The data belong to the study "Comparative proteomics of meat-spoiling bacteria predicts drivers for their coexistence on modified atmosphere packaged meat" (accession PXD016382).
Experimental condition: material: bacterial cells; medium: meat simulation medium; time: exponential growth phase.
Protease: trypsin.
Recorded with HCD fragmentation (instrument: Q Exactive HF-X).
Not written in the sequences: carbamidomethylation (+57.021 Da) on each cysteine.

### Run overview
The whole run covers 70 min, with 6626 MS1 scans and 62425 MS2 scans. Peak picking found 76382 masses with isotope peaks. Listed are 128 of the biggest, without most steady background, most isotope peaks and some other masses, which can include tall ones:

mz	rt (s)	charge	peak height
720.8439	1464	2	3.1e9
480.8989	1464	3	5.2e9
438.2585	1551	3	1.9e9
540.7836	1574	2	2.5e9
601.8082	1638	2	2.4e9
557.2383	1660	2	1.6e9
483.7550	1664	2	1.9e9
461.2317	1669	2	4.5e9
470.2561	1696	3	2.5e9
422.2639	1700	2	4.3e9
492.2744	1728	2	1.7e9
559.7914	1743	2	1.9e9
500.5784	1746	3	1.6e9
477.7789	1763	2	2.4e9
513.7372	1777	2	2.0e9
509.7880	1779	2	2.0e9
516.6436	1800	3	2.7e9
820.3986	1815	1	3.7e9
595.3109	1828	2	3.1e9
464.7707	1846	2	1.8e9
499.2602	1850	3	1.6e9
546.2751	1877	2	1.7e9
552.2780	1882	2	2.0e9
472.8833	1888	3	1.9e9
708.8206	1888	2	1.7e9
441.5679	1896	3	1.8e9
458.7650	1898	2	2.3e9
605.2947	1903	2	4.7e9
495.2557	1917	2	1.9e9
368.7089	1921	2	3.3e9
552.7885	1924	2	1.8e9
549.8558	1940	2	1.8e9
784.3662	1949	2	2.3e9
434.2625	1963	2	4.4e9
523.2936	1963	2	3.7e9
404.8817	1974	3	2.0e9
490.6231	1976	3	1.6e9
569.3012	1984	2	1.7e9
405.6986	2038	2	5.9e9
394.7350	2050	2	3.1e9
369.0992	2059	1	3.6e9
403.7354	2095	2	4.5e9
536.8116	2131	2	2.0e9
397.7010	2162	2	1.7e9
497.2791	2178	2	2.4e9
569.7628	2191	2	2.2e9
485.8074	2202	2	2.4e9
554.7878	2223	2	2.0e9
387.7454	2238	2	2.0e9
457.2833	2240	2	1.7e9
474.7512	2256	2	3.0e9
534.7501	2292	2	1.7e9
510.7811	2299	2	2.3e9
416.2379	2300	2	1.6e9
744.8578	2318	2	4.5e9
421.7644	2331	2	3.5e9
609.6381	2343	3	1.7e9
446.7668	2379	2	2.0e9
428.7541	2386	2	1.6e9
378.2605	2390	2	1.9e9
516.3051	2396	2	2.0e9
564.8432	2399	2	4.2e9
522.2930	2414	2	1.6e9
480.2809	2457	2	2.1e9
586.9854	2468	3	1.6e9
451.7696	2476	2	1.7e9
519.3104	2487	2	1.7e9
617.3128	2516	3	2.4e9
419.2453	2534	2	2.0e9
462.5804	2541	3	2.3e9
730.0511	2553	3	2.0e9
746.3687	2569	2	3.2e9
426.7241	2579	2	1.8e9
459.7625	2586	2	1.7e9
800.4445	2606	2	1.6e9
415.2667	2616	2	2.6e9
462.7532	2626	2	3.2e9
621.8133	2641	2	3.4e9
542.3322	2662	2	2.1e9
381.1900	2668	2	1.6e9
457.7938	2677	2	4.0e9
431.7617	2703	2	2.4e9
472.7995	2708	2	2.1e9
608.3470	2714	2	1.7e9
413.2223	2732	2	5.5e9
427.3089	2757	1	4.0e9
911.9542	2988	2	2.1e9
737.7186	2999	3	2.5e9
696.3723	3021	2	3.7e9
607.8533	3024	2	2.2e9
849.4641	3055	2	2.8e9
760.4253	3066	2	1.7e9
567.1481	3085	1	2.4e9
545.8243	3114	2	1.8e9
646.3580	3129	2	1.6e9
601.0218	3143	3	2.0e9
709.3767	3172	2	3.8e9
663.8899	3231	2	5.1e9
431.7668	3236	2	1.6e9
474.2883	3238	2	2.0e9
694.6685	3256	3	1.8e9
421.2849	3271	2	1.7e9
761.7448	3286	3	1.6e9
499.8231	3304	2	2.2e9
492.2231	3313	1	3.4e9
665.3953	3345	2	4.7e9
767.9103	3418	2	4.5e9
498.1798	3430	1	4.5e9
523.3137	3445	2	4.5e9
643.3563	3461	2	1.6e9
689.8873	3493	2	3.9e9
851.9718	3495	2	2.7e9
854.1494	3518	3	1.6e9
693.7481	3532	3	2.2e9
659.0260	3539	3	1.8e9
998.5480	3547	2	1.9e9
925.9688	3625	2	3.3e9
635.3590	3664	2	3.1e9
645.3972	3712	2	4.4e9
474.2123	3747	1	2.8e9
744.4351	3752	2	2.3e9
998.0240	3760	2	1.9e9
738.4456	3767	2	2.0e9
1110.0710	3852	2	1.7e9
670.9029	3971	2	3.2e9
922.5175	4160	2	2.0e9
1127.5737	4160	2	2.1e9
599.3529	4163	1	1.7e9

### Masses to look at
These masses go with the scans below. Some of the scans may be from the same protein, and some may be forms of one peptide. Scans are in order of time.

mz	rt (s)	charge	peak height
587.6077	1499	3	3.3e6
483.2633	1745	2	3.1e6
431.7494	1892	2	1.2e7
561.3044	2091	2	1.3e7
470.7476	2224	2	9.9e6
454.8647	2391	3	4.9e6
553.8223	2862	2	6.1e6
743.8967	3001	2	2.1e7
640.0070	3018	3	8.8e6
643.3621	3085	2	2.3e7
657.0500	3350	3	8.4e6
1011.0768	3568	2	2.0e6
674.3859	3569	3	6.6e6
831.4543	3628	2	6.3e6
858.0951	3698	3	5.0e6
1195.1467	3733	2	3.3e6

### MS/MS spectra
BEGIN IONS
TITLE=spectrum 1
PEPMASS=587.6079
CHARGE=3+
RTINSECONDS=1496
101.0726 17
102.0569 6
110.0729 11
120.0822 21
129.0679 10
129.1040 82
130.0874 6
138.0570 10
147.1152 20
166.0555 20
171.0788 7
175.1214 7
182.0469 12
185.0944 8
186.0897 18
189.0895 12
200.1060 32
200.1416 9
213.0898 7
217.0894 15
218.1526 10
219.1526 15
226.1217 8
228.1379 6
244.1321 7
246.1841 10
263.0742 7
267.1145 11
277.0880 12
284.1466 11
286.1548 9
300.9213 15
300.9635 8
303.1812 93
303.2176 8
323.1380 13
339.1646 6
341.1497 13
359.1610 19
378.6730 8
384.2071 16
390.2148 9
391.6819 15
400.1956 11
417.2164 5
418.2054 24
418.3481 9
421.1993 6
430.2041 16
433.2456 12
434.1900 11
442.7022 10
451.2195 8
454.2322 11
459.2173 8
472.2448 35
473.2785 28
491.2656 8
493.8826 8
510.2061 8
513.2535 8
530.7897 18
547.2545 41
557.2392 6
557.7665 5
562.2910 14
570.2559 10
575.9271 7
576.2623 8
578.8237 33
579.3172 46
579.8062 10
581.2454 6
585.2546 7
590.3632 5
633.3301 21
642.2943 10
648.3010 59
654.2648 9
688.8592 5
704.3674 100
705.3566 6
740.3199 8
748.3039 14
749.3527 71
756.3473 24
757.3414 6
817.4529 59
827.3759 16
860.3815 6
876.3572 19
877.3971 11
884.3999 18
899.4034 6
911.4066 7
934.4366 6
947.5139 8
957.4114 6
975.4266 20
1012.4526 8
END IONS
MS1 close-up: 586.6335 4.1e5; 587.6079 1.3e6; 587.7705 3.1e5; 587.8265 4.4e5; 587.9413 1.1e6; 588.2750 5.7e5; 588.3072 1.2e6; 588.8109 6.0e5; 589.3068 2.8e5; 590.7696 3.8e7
Ranked matches:
- FVHEENAGQTTEDQR | 0.99
Annotation: 101.0726 is immonium Q; 102.0569 is immonium E; 110.0729 is immonium H; 120.0822 is immonium F; 175.1214 is y1+; 219.1526 is a2+; 286.1548 is y2-NH3+; 303.1812 is y2+; 378.6730 is b6++; 384.2071 is b3+; 400.1956 is y3-H2O+; 418.2054 is y3+; 430.2041 is y7-H2O++; 434.1900 is b8-NH3++; 442.7022 is b8++; 513.2535 is b4+; 547.2545 is y4+; 642.2943 is b5+; 648.3010 is y5+; 749.3527 is y6+; 756.3473 is b6+; 827.3759 is b7+; 860.3815 is y7-NH3+; 877.3971 is y7+; 884.3999 is b8+; 934.4366 is y8+; 1012.4526 is b9+

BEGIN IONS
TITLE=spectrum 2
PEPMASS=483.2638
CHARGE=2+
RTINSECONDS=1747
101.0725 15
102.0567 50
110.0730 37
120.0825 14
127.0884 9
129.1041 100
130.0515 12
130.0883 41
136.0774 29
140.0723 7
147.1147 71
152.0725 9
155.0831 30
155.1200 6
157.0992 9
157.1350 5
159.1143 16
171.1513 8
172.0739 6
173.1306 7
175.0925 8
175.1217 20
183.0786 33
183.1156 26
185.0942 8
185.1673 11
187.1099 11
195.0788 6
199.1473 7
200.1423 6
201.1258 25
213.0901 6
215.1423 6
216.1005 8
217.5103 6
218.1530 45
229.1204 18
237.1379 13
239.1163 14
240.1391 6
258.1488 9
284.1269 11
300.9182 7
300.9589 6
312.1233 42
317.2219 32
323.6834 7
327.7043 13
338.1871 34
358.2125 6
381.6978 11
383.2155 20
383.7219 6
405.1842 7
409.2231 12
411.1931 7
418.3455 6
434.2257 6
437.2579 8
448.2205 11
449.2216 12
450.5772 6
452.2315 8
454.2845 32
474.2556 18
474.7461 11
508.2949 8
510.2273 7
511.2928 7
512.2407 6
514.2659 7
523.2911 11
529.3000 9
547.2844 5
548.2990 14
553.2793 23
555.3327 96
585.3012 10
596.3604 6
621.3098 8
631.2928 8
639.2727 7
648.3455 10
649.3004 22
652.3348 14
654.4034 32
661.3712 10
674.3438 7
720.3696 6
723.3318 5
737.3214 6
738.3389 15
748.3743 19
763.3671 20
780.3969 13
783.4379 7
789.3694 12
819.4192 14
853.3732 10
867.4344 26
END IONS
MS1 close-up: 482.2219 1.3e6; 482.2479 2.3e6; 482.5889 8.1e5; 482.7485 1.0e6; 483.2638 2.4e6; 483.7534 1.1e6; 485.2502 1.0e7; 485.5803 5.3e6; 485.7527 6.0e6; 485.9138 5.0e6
Ranked matches:
- (-17.03)-QAEVTHVAK | 0.99
Annotation: 101.0725 is immonium Q; 102.0567 is immonium E; 110.0730 is immonium H; 129.1041 is y1-H2O+; 130.0883 is y1-NH3+; 147.1147 is y1+; 155.0831 is a2+; 183.0786 is b2+; 200.1423 is y2-H2O+; 201.1258 is y2-NH3+; 218.1530 is y2+; 229.1204 is int EV; 237.1379 is int HV; 239.1163 is int TH; 284.1269 is a3+; 312.1233 is b3+; 317.2219 is y3+; 327.7043 is y6++; 338.1871 is int VTH; 409.2231 is int THVA; 411.1931 is b4+; 437.2579 is y4-NH3+; 454.2845 is y4+; 474.2556 is precursor-H2O++; 474.7461 is precursor-NH3++; 512.2407 is b5+; 555.3327 is y5+; 621.3098 is a6+; 631.2928 is b6-H2O+; 649.3004 is b6+; 654.4034 is y6+; 748.3743 is b7+; 783.4379 is y7+; 819.4192 is b8+

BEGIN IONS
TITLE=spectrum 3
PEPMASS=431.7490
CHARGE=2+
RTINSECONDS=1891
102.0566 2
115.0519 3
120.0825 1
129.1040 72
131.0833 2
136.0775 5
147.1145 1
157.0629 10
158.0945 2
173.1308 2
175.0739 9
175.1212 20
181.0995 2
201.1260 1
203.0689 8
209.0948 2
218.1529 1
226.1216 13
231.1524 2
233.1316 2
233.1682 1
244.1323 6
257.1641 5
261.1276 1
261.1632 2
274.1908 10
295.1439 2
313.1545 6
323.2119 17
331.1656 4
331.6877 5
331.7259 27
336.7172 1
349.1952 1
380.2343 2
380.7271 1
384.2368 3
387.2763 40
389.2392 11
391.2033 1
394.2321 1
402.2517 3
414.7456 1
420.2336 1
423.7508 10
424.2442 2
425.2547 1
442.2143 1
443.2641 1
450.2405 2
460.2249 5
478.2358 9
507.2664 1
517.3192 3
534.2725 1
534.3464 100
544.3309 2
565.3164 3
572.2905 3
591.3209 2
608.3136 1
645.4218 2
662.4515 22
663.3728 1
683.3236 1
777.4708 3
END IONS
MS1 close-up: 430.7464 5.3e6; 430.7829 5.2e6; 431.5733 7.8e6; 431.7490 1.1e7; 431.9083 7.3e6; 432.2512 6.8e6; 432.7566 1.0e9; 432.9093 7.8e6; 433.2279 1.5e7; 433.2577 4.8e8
Ranked matches:
- LSPYVQR | 0.75
- LSPYQVR | 0.15
These differ by one swap of neighbours.
Annotation for the first candidate: 136.0775 is immonium Y; 158.0945 is y1-NH3+; 173.1308 is a2+; 175.1212 is y1+; 201.1260 is b2+; 331.6877 is y5++; 402.2517 is y3+; 565.3164 is y4+
Looks chimeric with: KNVTIETSAMAK (3+), giving 147.1145 is y1+; 218.1529 is y2+; 349.1952 is y3+; 420.2336 is y4+; 443.2641 is b4+; 507.2664 is y5+; 608.3136 is y6+

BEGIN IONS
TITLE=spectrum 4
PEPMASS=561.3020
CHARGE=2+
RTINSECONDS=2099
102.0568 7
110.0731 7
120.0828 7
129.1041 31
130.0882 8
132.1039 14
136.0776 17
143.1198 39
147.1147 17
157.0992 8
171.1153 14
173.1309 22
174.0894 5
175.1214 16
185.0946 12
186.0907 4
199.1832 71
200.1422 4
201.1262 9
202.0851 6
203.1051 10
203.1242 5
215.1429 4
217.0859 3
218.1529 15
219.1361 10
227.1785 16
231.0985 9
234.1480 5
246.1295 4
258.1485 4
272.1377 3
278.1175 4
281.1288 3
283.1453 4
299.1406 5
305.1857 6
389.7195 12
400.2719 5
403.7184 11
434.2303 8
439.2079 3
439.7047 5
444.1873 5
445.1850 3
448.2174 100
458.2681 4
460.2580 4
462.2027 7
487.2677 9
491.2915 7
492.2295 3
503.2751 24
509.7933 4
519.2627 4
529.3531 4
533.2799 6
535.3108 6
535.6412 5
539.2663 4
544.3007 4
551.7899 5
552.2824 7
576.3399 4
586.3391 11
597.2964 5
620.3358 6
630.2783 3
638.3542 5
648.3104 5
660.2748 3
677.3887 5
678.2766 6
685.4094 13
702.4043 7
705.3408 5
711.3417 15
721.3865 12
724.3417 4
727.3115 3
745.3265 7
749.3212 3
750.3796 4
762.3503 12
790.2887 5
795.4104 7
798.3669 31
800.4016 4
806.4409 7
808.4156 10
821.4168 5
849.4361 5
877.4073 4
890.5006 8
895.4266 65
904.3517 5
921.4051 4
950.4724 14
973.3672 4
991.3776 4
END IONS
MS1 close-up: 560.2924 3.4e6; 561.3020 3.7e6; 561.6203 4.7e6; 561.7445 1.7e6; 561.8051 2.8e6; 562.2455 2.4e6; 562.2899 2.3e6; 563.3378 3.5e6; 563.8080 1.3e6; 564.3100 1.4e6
Ranked matches:
- LLPSNYSEAK | 0.99
Annotation: 102.0568 is immonium E; 129.1041 is y1-H2O+; 130.0882 is y1-NH3+; 136.0776 is immonium Y; 147.1147 is y1+; 199.1832 is a2+; 200.1422 is y2-H2O+; 201.1262 is y2-NH3+; 218.1529 is y2+; 227.1785 is b2+; 281.1288 is int PSN-H2O; 299.1406 is int PSN; 434.2303 is y4+; 439.2079 is y8-H2O++; 439.7047 is y8-NH3++; 448.2174 is y8++; 462.2027 is int PSNY; 597.2964 is y5+; 711.3417 is y6+; 798.3669 is y7+; 895.4266 is y8+

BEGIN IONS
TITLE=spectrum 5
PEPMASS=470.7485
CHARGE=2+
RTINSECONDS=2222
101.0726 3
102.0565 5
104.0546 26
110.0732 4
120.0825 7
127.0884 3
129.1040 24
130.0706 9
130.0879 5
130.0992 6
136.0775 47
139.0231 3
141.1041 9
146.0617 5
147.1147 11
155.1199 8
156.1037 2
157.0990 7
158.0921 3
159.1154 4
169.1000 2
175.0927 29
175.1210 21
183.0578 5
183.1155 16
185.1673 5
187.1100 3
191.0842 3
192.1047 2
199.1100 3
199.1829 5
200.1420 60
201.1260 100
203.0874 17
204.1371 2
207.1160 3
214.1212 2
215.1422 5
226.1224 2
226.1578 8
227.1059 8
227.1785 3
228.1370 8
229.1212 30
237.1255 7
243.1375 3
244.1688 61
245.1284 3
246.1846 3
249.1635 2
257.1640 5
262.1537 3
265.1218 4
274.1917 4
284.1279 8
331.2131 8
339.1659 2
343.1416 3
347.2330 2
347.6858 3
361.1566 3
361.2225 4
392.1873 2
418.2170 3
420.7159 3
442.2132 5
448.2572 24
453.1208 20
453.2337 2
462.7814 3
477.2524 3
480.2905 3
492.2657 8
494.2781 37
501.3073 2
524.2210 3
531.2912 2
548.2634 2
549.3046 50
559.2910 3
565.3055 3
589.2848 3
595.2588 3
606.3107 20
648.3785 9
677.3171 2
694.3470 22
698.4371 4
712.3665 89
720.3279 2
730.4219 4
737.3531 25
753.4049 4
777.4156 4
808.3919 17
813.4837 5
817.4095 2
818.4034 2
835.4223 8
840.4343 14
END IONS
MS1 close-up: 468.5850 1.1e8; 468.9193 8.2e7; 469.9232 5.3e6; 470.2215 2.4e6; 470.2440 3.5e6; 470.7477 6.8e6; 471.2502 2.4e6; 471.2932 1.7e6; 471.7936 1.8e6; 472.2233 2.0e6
Ranked matches:
- DLYTSVSR | 0.95
Annotation: 136.0775 is immonium Y; 158.0921 is y1-NH3+; 175.1210 is y1+; 201.1260 is a2+; 229.1212 is b2+; 245.1284 is y2-NH3+; 262.1537 is y2+; 347.6858 is y6-H2O++; 361.2225 is y3+; 392.1873 is b3+; 448.2572 is y4+; 531.2912 is y5-H2O+; 549.3046 is y5+; 712.3665 is y6+
Looks chimeric with: MAMNSMVR (2+), giving 203.0874 is b2+; 274.1917 is y2+; 492.2657 is y4+; 606.3107 is y5+; 737.3531 is y6+; 808.3919 is y7+

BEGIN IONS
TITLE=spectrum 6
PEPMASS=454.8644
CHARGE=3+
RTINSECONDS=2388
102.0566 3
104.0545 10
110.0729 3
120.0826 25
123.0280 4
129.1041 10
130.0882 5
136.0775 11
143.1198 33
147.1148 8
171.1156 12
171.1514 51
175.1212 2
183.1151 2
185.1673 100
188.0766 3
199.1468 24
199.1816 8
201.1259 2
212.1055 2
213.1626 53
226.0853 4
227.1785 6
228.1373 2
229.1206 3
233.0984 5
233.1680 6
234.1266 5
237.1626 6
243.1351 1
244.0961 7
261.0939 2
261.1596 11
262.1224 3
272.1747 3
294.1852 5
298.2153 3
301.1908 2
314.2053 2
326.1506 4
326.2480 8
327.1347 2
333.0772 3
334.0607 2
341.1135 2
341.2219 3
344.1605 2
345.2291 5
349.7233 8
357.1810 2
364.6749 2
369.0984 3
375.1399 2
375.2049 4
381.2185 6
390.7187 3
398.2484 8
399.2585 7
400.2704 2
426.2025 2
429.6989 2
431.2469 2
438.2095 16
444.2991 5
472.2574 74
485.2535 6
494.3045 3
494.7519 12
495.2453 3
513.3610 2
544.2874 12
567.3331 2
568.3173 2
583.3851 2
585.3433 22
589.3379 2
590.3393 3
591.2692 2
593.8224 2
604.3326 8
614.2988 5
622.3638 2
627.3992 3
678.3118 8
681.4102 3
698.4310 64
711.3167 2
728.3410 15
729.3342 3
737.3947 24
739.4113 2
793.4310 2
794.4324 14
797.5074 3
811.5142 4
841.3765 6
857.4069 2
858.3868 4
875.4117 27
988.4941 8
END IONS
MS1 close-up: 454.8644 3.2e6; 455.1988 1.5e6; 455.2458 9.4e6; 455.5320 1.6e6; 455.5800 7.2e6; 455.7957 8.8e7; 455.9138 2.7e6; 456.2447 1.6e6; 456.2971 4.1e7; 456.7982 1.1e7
Ranked matches:
- MENFYSCHFK | 0.90
Annotation: 102.0566 is immonium E; 104.0545 is immonium M; 110.0729 is immonium H; 120.0826 is immonium F; 129.1041 is y1-H2O+; 130.0882 is y1-NH3+; 136.0775 is immonium Y; 147.1148 is y1+; 233.0984 is a2+; 261.0939 is b2+; 294.1852 is y2+; 375.1399 is b3+; 431.2469 is y3+; 678.3118 is y5+; 841.3765 is y6+
Looks chimeric with: VIILPNNK (2+), giving 213.1626 is b2+; 261.1596 is y2+; 326.2480 is b3+; 375.2049 is y3+; 472.2574 is y4+; 585.3433 is y5+; 698.4310 is y6+; 811.5142 is y7+

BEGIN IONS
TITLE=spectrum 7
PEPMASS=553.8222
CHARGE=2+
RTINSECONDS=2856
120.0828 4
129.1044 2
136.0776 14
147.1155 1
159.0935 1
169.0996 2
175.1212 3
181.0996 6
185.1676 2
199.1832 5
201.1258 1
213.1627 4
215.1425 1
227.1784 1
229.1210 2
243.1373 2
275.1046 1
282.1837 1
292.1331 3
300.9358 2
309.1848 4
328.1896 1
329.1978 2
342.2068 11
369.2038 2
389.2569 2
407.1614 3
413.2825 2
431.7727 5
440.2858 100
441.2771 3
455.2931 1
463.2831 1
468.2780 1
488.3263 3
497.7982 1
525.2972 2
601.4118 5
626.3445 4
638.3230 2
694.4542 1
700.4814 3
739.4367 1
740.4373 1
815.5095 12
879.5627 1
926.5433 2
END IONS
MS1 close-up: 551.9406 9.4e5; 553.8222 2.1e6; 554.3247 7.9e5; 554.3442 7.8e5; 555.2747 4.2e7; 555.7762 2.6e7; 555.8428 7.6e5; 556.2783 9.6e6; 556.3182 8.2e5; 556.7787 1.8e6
Ranked matches:
- YQDVLVLTR | 0.99
Annotation: 136.0776 is immonium Y; 175.1212 is y1+; 275.1046 is b2-NH3+; 292.1331 is b2+; 328.1896 is int DVL; 389.2569 is y3+; 407.1614 is b3+; 463.2831 is y8-H2O++; 488.3263 is y4+; 601.4118 is y5+; 700.4814 is y6+; 815.5095 is y7+; 926.5433 is y8-NH3+

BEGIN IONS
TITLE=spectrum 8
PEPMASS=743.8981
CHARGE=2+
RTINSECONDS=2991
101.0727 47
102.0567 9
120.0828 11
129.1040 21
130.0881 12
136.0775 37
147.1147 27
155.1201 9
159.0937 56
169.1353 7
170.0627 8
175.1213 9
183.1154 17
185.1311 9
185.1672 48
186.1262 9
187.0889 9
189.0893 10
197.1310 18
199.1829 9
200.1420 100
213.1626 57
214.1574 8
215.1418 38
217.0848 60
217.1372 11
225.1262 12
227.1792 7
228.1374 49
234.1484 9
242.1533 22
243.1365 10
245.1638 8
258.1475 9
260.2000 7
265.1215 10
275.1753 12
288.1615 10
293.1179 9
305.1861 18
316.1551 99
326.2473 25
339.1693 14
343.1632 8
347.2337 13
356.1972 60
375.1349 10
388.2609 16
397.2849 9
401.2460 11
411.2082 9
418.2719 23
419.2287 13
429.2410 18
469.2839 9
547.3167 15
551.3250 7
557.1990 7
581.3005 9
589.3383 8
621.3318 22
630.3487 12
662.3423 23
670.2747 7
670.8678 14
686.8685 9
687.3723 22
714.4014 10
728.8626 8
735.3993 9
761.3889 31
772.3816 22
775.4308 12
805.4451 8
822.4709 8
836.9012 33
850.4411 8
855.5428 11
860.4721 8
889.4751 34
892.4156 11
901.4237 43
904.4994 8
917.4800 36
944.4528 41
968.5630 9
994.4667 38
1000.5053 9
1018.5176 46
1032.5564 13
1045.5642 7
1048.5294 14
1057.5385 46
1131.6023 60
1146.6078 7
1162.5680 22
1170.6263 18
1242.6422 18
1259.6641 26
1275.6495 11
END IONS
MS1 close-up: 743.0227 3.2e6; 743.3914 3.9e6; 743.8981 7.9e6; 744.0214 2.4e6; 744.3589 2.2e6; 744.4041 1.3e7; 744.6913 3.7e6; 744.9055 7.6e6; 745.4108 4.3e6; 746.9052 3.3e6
Ranked matches:
- NLQLENLDEASLK | 0.99
Annotation: 101.0727 is immonium Q; 102.0567 is immonium E; 129.1040 is y1-H2O+; 130.0881 is y1-NH3+; 147.1147 is y1+; 200.1420 is a2+; 228.1374 is b2+; 260.2000 is y2+; 339.1693 is b3-NH3+; 343.1632 is int NLD; 347.2337 is y3+; 356.1972 is b3+; 401.2460 is y4-NH3+; 418.2719 is y4+; 469.2839 is b4+; 547.3167 is y5+; 581.3005 is b5-NH3+; 621.3318 is y11-H2O++; 662.3423 is y6+; 775.4308 is y7+; 889.4751 is y8+; 1000.5053 is y9-H2O+; 1018.5176 is y9+; 1131.6023 is y10+; 1242.6422 is y11-NH3+; 1259.6641 is y11+
Looks chimeric with: IVINMGVGDAVSNAK (2+), giving 213.1626 is b2+; 326.2473 is b3+; 419.2287 is y4+; 589.3383 is y6+; 761.3889 is y8+; 917.4800 is y10+; 1048.5294 is y11+; 1162.5680 is y12+; 1275.6495 is y13+

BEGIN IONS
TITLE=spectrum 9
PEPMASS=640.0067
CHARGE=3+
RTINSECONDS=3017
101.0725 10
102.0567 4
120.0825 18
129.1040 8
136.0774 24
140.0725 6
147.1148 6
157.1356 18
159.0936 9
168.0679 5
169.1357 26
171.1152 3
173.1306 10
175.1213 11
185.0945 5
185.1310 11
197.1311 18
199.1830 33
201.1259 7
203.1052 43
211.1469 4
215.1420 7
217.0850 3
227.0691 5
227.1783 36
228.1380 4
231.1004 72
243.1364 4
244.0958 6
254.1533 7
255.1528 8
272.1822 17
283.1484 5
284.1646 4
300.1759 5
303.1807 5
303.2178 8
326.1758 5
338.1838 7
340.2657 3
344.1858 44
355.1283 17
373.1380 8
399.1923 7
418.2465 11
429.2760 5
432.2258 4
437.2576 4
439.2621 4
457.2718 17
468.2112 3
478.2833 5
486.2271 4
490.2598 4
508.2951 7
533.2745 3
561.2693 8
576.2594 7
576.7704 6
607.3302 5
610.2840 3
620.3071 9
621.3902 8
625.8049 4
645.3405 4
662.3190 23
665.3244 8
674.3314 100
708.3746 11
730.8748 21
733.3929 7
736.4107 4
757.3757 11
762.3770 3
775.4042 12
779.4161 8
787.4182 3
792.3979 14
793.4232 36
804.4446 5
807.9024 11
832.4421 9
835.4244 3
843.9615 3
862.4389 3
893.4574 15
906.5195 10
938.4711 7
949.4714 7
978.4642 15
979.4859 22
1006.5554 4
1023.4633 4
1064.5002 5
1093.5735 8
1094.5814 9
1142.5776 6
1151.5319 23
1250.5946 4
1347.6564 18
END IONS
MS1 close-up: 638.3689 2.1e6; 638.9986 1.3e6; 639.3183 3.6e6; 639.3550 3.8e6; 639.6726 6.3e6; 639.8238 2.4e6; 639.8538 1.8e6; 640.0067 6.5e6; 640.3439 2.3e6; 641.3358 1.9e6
Ranked matches:
- TELLIPVSDSELSDDRK at M+1 | 0.99
Annotation: 102.0567 is immonium E; 129.1040 is y1-H2O+; 147.1148 is y1+; 203.1052 is a2+; 231.1004 is b2+; 284.1646 is int PVS; 303.2178 is y2+; 326.1758 is b3-H2O+; 340.2657 is int LLI; 344.1858 is b3+; 399.1923 is int PVSD; 418.2465 is y3+; 429.2760 is a4+; 439.2621 is b4-H2O+; 457.2718 is b4+; 486.2271 is int PVSDS; 533.2745 is y4+; 620.3071 is y5+; 625.8049 is y11++; 665.3244 is y12-H2O++; 674.3314 is y12++; 730.8748 is y13++; 733.3929 is y6+; 787.4182 is y14++; 843.9615 is y15++; 862.4389 is y7+; 949.4714 is y8+; 1064.5002 is y9+; 1151.5319 is y10+; 1250.5946 is y11+; 1347.6564 is y12+

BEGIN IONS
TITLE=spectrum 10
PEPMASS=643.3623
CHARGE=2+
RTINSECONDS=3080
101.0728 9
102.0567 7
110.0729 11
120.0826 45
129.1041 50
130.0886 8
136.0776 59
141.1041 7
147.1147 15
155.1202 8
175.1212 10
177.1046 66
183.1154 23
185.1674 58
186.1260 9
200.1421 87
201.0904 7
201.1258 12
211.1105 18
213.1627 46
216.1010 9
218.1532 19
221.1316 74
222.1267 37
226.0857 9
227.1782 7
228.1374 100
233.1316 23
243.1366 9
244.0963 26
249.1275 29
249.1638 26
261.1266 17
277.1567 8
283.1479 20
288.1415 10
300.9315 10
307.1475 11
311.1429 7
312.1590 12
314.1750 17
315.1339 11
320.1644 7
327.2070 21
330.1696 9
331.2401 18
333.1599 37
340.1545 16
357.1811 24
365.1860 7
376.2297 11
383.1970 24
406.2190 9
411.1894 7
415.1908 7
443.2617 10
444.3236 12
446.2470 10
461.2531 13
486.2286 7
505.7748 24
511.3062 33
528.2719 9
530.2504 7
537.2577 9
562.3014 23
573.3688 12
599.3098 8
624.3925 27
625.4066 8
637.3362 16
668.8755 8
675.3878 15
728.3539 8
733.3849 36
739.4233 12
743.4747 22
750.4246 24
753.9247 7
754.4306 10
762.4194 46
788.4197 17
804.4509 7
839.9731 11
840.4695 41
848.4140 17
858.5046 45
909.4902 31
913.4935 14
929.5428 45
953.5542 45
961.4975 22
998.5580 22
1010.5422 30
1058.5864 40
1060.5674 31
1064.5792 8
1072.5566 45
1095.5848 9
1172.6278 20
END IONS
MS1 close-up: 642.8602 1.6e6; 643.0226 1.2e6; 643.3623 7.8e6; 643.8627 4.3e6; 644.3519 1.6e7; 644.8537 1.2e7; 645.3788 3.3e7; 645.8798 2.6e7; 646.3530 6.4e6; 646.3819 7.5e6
Ranked matches:
- INEADVAEIIAK | 0.99
Annotation: 102.0567 is immonium E; 129.1041 is y1-H2O+; 130.0886 is y1-NH3+; 147.1147 is y1+; 200.1421 is a2+; 201.1258 is y2-NH3+; 211.1105 is b2-NH3+; 218.1532 is y2+; 228.1374 is b2+; 314.1750 is int AEI; 315.1339 is int NEA; 331.2401 is y3+; 340.1545 is b3-NH3+; 357.1811 is b3+; 411.1894 is b4-NH3+; 415.1908 is int EADV; 444.3236 is y4+; 573.3688 is y5+; 743.4747 is y7+; 858.5046 is y8+; 929.5428 is y9+; 1058.5864 is y10+; 1172.6278 is y11+
Looks chimeric with: NIVIDPVMVCK (2+), giving 307.1475 is y2+; 327.2070 is b3+; 406.2190 is y3+; 537.2577 is y4+; 733.3849 is y6+; 848.4140 is y7+; 961.4975 is y8+; 1060.5674 is y9+

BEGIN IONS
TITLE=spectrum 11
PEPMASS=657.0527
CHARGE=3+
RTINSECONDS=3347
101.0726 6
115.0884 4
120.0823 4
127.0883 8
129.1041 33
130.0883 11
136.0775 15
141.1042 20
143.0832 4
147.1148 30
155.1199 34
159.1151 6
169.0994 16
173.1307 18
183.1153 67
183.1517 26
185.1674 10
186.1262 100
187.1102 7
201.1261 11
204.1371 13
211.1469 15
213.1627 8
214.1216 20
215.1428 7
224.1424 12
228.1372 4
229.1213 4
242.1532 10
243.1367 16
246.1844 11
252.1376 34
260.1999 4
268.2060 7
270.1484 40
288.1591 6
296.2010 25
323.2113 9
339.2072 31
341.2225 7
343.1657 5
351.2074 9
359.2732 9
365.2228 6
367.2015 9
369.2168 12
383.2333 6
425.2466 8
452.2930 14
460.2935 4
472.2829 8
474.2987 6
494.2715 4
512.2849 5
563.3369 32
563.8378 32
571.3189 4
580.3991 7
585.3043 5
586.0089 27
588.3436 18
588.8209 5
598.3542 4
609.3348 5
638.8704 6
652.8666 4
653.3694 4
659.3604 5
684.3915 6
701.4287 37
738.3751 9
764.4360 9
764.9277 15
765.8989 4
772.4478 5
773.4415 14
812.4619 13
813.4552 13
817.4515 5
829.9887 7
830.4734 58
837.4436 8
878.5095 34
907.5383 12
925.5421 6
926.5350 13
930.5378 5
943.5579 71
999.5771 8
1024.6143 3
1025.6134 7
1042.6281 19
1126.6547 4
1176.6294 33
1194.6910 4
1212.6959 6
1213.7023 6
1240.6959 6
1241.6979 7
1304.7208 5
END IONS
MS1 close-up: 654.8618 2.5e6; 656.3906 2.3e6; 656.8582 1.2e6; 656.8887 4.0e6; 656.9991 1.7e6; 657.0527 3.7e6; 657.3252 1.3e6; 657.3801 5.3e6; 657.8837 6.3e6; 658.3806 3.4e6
Ranked matches:
- NVPIQLKPEIVEELYGK | 0.90
Annotation: 101.0726 is immonium Q; 129.1041 is y1-H2O+; 130.0883 is y1-NH3+; 136.0775 is immonium Y; 147.1148 is y1+; 186.1262 is a2+; 187.1102 is y2-NH3+; 204.1371 is y2+; 214.1216 is b2+; 339.2072 is int PIQ; 367.2015 is y3+; 452.2930 is int PIQL; 586.0089 is y15+++; 588.8209 is y10++; 609.3348 is y5+; 652.8666 is y11++; 653.3694 is y11++ iso1; 738.3751 is y6+; 764.4360 is y13-H2O++; 764.9277 is y13-NH3++; 773.4415 is y13++; 829.9887 is y14++; 837.4436 is y7+; 878.5095 is y15++; 1176.6294 is y10+; 1304.7208 is y11+

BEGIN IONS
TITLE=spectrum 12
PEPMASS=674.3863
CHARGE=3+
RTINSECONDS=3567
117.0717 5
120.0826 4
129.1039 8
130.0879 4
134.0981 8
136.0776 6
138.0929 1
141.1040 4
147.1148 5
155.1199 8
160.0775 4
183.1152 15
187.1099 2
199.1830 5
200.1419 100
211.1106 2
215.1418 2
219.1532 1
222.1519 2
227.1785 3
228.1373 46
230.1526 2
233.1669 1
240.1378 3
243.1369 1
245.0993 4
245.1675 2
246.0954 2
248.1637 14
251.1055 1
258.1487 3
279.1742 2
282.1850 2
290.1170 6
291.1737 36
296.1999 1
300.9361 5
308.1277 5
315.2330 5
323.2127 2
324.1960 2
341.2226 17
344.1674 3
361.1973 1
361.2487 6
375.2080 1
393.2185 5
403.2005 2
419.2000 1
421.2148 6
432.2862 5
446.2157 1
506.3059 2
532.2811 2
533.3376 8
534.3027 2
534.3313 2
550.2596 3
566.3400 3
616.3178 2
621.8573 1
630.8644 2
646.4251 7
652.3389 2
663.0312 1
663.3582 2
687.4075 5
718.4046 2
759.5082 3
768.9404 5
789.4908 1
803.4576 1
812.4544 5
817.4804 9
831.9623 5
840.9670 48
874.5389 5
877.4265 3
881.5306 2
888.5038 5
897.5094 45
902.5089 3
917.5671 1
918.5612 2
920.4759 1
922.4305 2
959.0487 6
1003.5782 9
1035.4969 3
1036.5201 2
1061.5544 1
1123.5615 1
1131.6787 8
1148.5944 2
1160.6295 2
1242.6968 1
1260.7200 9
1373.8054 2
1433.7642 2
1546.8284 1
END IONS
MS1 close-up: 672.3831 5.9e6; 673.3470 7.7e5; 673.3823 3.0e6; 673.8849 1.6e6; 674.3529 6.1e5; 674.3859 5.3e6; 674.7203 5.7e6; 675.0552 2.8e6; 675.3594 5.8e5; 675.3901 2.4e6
Ranked matches:
- NLIGSYIEKEDILTALTK | 0.99
Annotation: 129.1039 is y1-H2O+; 130.0879 is y1-NH3+; 136.0776 is immonium Y; 147.1148 is y1+; 199.1830 is int LI-CO; 200.1419 is a2+; 211.1106 is b2-NH3+; 215.1418 is int LT; 227.1785 is int LI; 228.1373 is b2+; 230.1526 is y2-H2O+; 240.1378 is int EK-H2O; 243.1369 is int IE; 248.1637 is y2+; 251.1055 is int SY; 258.1487 is int EK; 290.1170 is int GSY-H2O; 308.1277 is int GSY; 323.2127 is b3-H2O+; 324.1960 is b3-NH3+; 341.2226 is b3+; 361.2487 is y3+; 421.2148 is int IGSY; 432.2862 is y4+; 533.3376 is y5+; 534.3027 is int YIEK; 566.3400 is y10++; 621.8573 is y11-H2O++; 630.8644 is y11++; 646.4251 is y6+; 687.4075 is y12++; 759.5082 is y7+; 768.9404 is y13++; 803.4576 is y14-H2O++; 812.4544 is y14++; 831.9623 is y15-H2O++; 840.9670 is y15++; 874.5389 is y8+; 888.5038 is y16-H2O++; 897.5094 is y16++; 1003.5782 is y9+; 1131.6787 is y10+; 1260.7200 is y11+; 1373.8054 is y12+

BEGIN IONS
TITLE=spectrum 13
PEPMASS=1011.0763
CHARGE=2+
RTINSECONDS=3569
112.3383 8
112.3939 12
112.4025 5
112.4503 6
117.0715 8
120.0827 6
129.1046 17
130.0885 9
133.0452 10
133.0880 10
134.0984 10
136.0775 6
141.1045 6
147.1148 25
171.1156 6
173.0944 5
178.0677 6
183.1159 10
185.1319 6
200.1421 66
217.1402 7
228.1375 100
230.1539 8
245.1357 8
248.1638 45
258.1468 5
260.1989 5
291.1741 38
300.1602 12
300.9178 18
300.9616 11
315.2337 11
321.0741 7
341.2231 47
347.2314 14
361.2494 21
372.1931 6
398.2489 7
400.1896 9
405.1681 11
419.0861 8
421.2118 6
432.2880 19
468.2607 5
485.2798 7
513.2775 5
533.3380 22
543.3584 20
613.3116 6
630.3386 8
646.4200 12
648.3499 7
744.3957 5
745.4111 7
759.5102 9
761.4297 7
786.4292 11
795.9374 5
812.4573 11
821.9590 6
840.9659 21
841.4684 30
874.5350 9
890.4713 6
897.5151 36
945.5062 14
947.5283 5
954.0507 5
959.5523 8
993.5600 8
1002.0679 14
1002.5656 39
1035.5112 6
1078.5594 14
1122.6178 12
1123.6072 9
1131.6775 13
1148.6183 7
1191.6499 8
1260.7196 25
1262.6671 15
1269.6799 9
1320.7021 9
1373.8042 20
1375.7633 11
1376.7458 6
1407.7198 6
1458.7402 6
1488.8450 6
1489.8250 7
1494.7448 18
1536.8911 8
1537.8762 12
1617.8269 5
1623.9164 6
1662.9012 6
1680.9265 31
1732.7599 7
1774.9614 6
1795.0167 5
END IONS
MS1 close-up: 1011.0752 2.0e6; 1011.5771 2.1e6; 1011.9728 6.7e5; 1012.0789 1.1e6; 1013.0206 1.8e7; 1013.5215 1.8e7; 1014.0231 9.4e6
Same neutral mass as scan 12, in a different charge state and at about the same time. Recurring here: scan 12's y7+, y8+, y10+, y11+, y12+, y14++, y15++ and y16++.
Ranked matches:
- NLIGSYIEKEDILTALTK | 0.99
Annotation: 129.1046 is y1-H2O+; 130.0885 is y1-NH3+; 136.0775 is immonium Y; 147.1148 is y1+; 171.1156 is int IG; 173.0944 is int TA; 185.1319 is int AL; 200.1421 is a2+; 228.1375 is b2+; 230.1539 is y2-H2O+; 248.1638 is y2+; 258.1468 is int EK; 341.2231 is b3+; 361.2494 is y3+; 398.2489 is b4+; 421.2118 is int IGSY; 432.2880 is y4+; 485.2798 is b5+; 533.3380 is y5+; 630.3386 is b6-H2O+; 646.4200 is y6+; 648.3499 is b6+; 744.3957 is b7-NH3+; 759.5102 is y7+; 761.4297 is b7+; 786.4292 is b14-H2O++; 812.4573 is y14++; 840.9659 is y15++; 841.4684 is y15++ iso1; 874.5350 is y8+; 890.4713 is b8+; 897.5151 is y16++; 954.0507 is y17++; 1002.0679 is precursor-H2O++; 1002.5656 is precursor-NH3++; 1131.6775 is y10+; 1260.7196 is y11+; 1373.8042 is y12+; 1623.9164 is y14+; 1662.9012 is y15-H2O+; 1680.9265 is y15+

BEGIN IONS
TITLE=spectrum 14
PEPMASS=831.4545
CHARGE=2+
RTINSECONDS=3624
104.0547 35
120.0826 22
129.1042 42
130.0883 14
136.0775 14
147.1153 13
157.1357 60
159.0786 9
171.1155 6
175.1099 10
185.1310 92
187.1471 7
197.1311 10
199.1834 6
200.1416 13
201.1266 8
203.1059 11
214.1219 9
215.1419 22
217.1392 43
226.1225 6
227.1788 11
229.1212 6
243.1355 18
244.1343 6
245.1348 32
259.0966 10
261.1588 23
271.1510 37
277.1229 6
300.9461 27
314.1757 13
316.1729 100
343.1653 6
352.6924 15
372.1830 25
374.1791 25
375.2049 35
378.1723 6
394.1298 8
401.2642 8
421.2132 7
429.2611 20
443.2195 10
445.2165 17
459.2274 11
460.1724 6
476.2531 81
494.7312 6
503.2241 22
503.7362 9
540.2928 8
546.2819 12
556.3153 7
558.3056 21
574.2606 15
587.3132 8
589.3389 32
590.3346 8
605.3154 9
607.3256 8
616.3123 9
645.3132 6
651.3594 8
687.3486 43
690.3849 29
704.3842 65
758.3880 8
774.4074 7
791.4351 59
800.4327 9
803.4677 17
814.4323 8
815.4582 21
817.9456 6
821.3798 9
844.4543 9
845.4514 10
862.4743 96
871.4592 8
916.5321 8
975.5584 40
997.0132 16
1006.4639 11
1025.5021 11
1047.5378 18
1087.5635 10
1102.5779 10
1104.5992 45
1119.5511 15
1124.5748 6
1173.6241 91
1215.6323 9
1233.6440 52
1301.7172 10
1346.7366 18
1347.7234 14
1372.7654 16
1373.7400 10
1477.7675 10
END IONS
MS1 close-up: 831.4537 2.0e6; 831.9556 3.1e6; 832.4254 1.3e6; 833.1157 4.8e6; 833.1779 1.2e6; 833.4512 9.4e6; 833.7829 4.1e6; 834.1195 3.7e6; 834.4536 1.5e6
Ranked matches:
- AIMLEEIATTITNNK | 0.99
Annotation: 104.0547 is immonium M; 129.1042 is y1-H2O+; 130.0883 is y1-NH3+; 147.1153 is y1+; 157.1357 is a2+; 175.1099 is int TT-CO; 185.1310 is b2+; 187.1471 is int TI-CO; 197.1311 is int TI-H2O; 203.1059 is int TT; 215.1419 is int TI; 217.1392 is int IM-CO; 243.1355 is int LE; 244.1343 is y2-NH3+; 245.1348 is int IM; 259.0966 is int EE; 261.1588 is y2+; 314.1757 is int EIA; 316.1729 is b3+; 372.1830 is int LEE; 374.1791 is int MLE; 375.2049 is y3+; 401.2642 is a4+; 429.2611 is b4+; 443.2195 is int EEIA; 459.2274 is y4-NH3+; 476.2531 is y4+; 503.2241 is int MLEE; 540.2928 is b5-H2O+; 558.3056 is b5+; 589.3389 is y5+; 687.3486 is b6+; 690.3849 is y6+; 774.4074 is y7-NH3+; 791.4351 is y7+; 800.4327 is b7+; 844.4543 is y8-H2O+; 845.4514 is y8-NH3+; 862.4743 is y8+; 975.5584 is y9+; 1087.5635 is y10-NH3+; 1104.5992 is y10+; 1215.6323 is y11-H2O+; 1233.6440 is y11+; 1346.7366 is y12+; 1477.7675 is y13+

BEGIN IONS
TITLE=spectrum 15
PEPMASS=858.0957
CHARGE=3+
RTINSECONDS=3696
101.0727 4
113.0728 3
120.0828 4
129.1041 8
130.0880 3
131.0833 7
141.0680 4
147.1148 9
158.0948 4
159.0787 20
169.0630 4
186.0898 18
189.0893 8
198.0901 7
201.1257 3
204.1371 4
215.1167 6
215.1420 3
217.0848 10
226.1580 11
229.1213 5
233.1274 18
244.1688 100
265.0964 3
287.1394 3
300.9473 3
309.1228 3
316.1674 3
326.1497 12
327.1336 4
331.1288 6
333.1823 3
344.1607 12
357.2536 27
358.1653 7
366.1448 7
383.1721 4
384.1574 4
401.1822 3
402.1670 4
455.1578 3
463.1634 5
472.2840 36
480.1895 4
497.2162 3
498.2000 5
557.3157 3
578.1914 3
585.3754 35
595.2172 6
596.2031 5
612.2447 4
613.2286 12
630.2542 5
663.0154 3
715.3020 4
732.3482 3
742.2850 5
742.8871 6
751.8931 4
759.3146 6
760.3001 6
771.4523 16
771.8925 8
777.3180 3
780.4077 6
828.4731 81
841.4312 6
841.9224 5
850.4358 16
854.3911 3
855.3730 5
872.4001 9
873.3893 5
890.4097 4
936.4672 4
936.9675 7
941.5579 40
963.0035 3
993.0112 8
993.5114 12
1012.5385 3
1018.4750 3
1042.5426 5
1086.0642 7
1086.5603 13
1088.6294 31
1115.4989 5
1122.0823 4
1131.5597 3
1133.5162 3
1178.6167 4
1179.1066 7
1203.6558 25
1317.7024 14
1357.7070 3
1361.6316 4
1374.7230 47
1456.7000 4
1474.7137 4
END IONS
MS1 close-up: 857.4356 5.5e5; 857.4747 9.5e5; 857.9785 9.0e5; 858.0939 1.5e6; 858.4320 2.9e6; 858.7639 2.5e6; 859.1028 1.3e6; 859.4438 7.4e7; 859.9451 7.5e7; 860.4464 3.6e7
Ranked matches:
- SENASVLTETDRELFSAFLEEGK | 0.90
Annotation: 120.0828 is immonium F; 129.1041 is y1-H2O+; 130.0880 is y1-NH3+; 147.1148 is y1+; 189.0893 is a2+; 204.1371 is y2+; 217.0848 is b2+; 331.1288 is b3+; 333.1823 is y3+; 384.1574 is b4-H2O+; 402.1670 is b4+; 936.4672 is y16++; 936.9675 is y16++ iso1; 993.0112 is y17++; 993.5114 is y17++ iso1; 1042.5426 is y18++; 1086.0642 is y19++; 1086.5603 is y19++ iso1

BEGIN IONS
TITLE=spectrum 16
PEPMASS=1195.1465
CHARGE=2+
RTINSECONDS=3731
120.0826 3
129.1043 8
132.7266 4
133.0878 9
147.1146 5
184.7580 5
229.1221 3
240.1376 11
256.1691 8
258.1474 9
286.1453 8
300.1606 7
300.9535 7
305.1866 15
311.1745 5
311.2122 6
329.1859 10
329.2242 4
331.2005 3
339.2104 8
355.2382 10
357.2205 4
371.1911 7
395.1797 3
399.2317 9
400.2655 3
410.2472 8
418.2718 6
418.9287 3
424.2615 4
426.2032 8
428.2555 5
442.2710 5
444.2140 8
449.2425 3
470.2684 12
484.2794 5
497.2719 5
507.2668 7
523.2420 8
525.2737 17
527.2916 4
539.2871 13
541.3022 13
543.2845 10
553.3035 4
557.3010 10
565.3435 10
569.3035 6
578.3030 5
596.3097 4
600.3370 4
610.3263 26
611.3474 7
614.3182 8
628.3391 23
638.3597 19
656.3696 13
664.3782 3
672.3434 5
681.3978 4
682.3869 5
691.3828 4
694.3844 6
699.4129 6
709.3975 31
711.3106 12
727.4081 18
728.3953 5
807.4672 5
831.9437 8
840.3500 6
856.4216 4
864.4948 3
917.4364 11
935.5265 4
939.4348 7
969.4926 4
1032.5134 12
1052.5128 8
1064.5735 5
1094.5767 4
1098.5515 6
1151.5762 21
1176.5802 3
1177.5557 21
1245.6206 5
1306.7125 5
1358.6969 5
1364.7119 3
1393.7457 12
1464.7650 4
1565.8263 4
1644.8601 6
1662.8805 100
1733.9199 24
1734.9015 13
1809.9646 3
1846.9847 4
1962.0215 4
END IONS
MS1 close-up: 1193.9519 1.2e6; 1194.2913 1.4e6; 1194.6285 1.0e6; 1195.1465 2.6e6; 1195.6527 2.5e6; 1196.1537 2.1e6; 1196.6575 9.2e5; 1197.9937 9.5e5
Ranked matches:
- VGTVADLAPTASIEEQLEFIGTK | 0.99
Annotation: 120.0826 is immonium F; 129.1043 is a2+; 147.1146 is y1+; 229.1221 is int DL; 240.1376 is b3-H2O+; 258.1474 is b3+; 286.1453 is int VAD; 300.1606 is int ADL; 305.1866 is y3+; 329.1859 is int GTVA; 329.2242 is a4+; 339.2104 is b4-H2O+; 357.2205 is b4+; 399.2317 is int VADL; 400.2655 is y4-H2O+; 410.2472 is b5-H2O+; 418.2718 is y4+; 428.2555 is b5+; 470.2684 is int PTASI; 525.2737 is b6-H2O+; 543.2845 is b6+; 565.3435 is y5+; 638.3597 is b7-H2O+; 656.3696 is b7+; 694.3844 is y6+; 699.4129 is a8+; 709.3975 is b8-H2O+; 727.4081 is b8+; 807.4672 is y7+; 831.9437 is y15++; 935.5265 is y8+; 1064.5735 is y9+; 1176.5802 is y10-NH3+; 1306.7125 is y11+; 1393.7457 is y12+; 1464.7650 is y13+; 1565.8263 is y14+; 1644.8601 is y15-H2O+; 1662.8805 is y15+; 1733.9199 is y16+; 1846.9847 is y17+; 1962.0215 is y18+

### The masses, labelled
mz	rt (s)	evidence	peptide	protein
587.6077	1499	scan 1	FVHEENAGQTTEDQR	addB
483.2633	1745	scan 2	(-17.03)-QAEVTHVAK	addB
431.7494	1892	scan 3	LSPYVQR (uncertain)	addB, if the peptide is right
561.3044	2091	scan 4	LLPSNYSEAK	addB
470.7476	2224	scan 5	DLYTSVSR	addB
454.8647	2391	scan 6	MENFYSCHFK	addB
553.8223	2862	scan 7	YQDVLVLTR	addB
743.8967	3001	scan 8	NLQLENLDEASLK	addB
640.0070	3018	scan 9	TELLIPVSDSELSDDRK at M+1	addB
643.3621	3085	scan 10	INEADVAEIIAK	addB
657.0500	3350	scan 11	NVPIQLKPEIVEELYGK	addB
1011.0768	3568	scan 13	NLIGSYIEKEDILTALTK	addB
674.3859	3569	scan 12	NLIGSYIEKEDILTALTK	addB
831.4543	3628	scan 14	AIMLEEIATTITNNK	addB
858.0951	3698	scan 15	SENASVLTETDRELFSAFLEEGK	addB
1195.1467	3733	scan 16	VGTVADLAPTASIEEQLEFIGTK	addB

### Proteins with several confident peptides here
- Scans 1, 2, 4, 5, 6, 7, 8, 9, 10, 11, 12, 13, 14, 15 and 16: 14 peptides of Helicase-exonuclease AddAB subunit AddB (addB, A0AAW9K0A0). These scans cover residues 16-30, 143-154, 181-198, 308-317, 335-343, 356-364, 423-439, 484-498, 647-669, 732-754, 808-842 and 883-895 of its 1206 residues. Scan 3 may belong here too.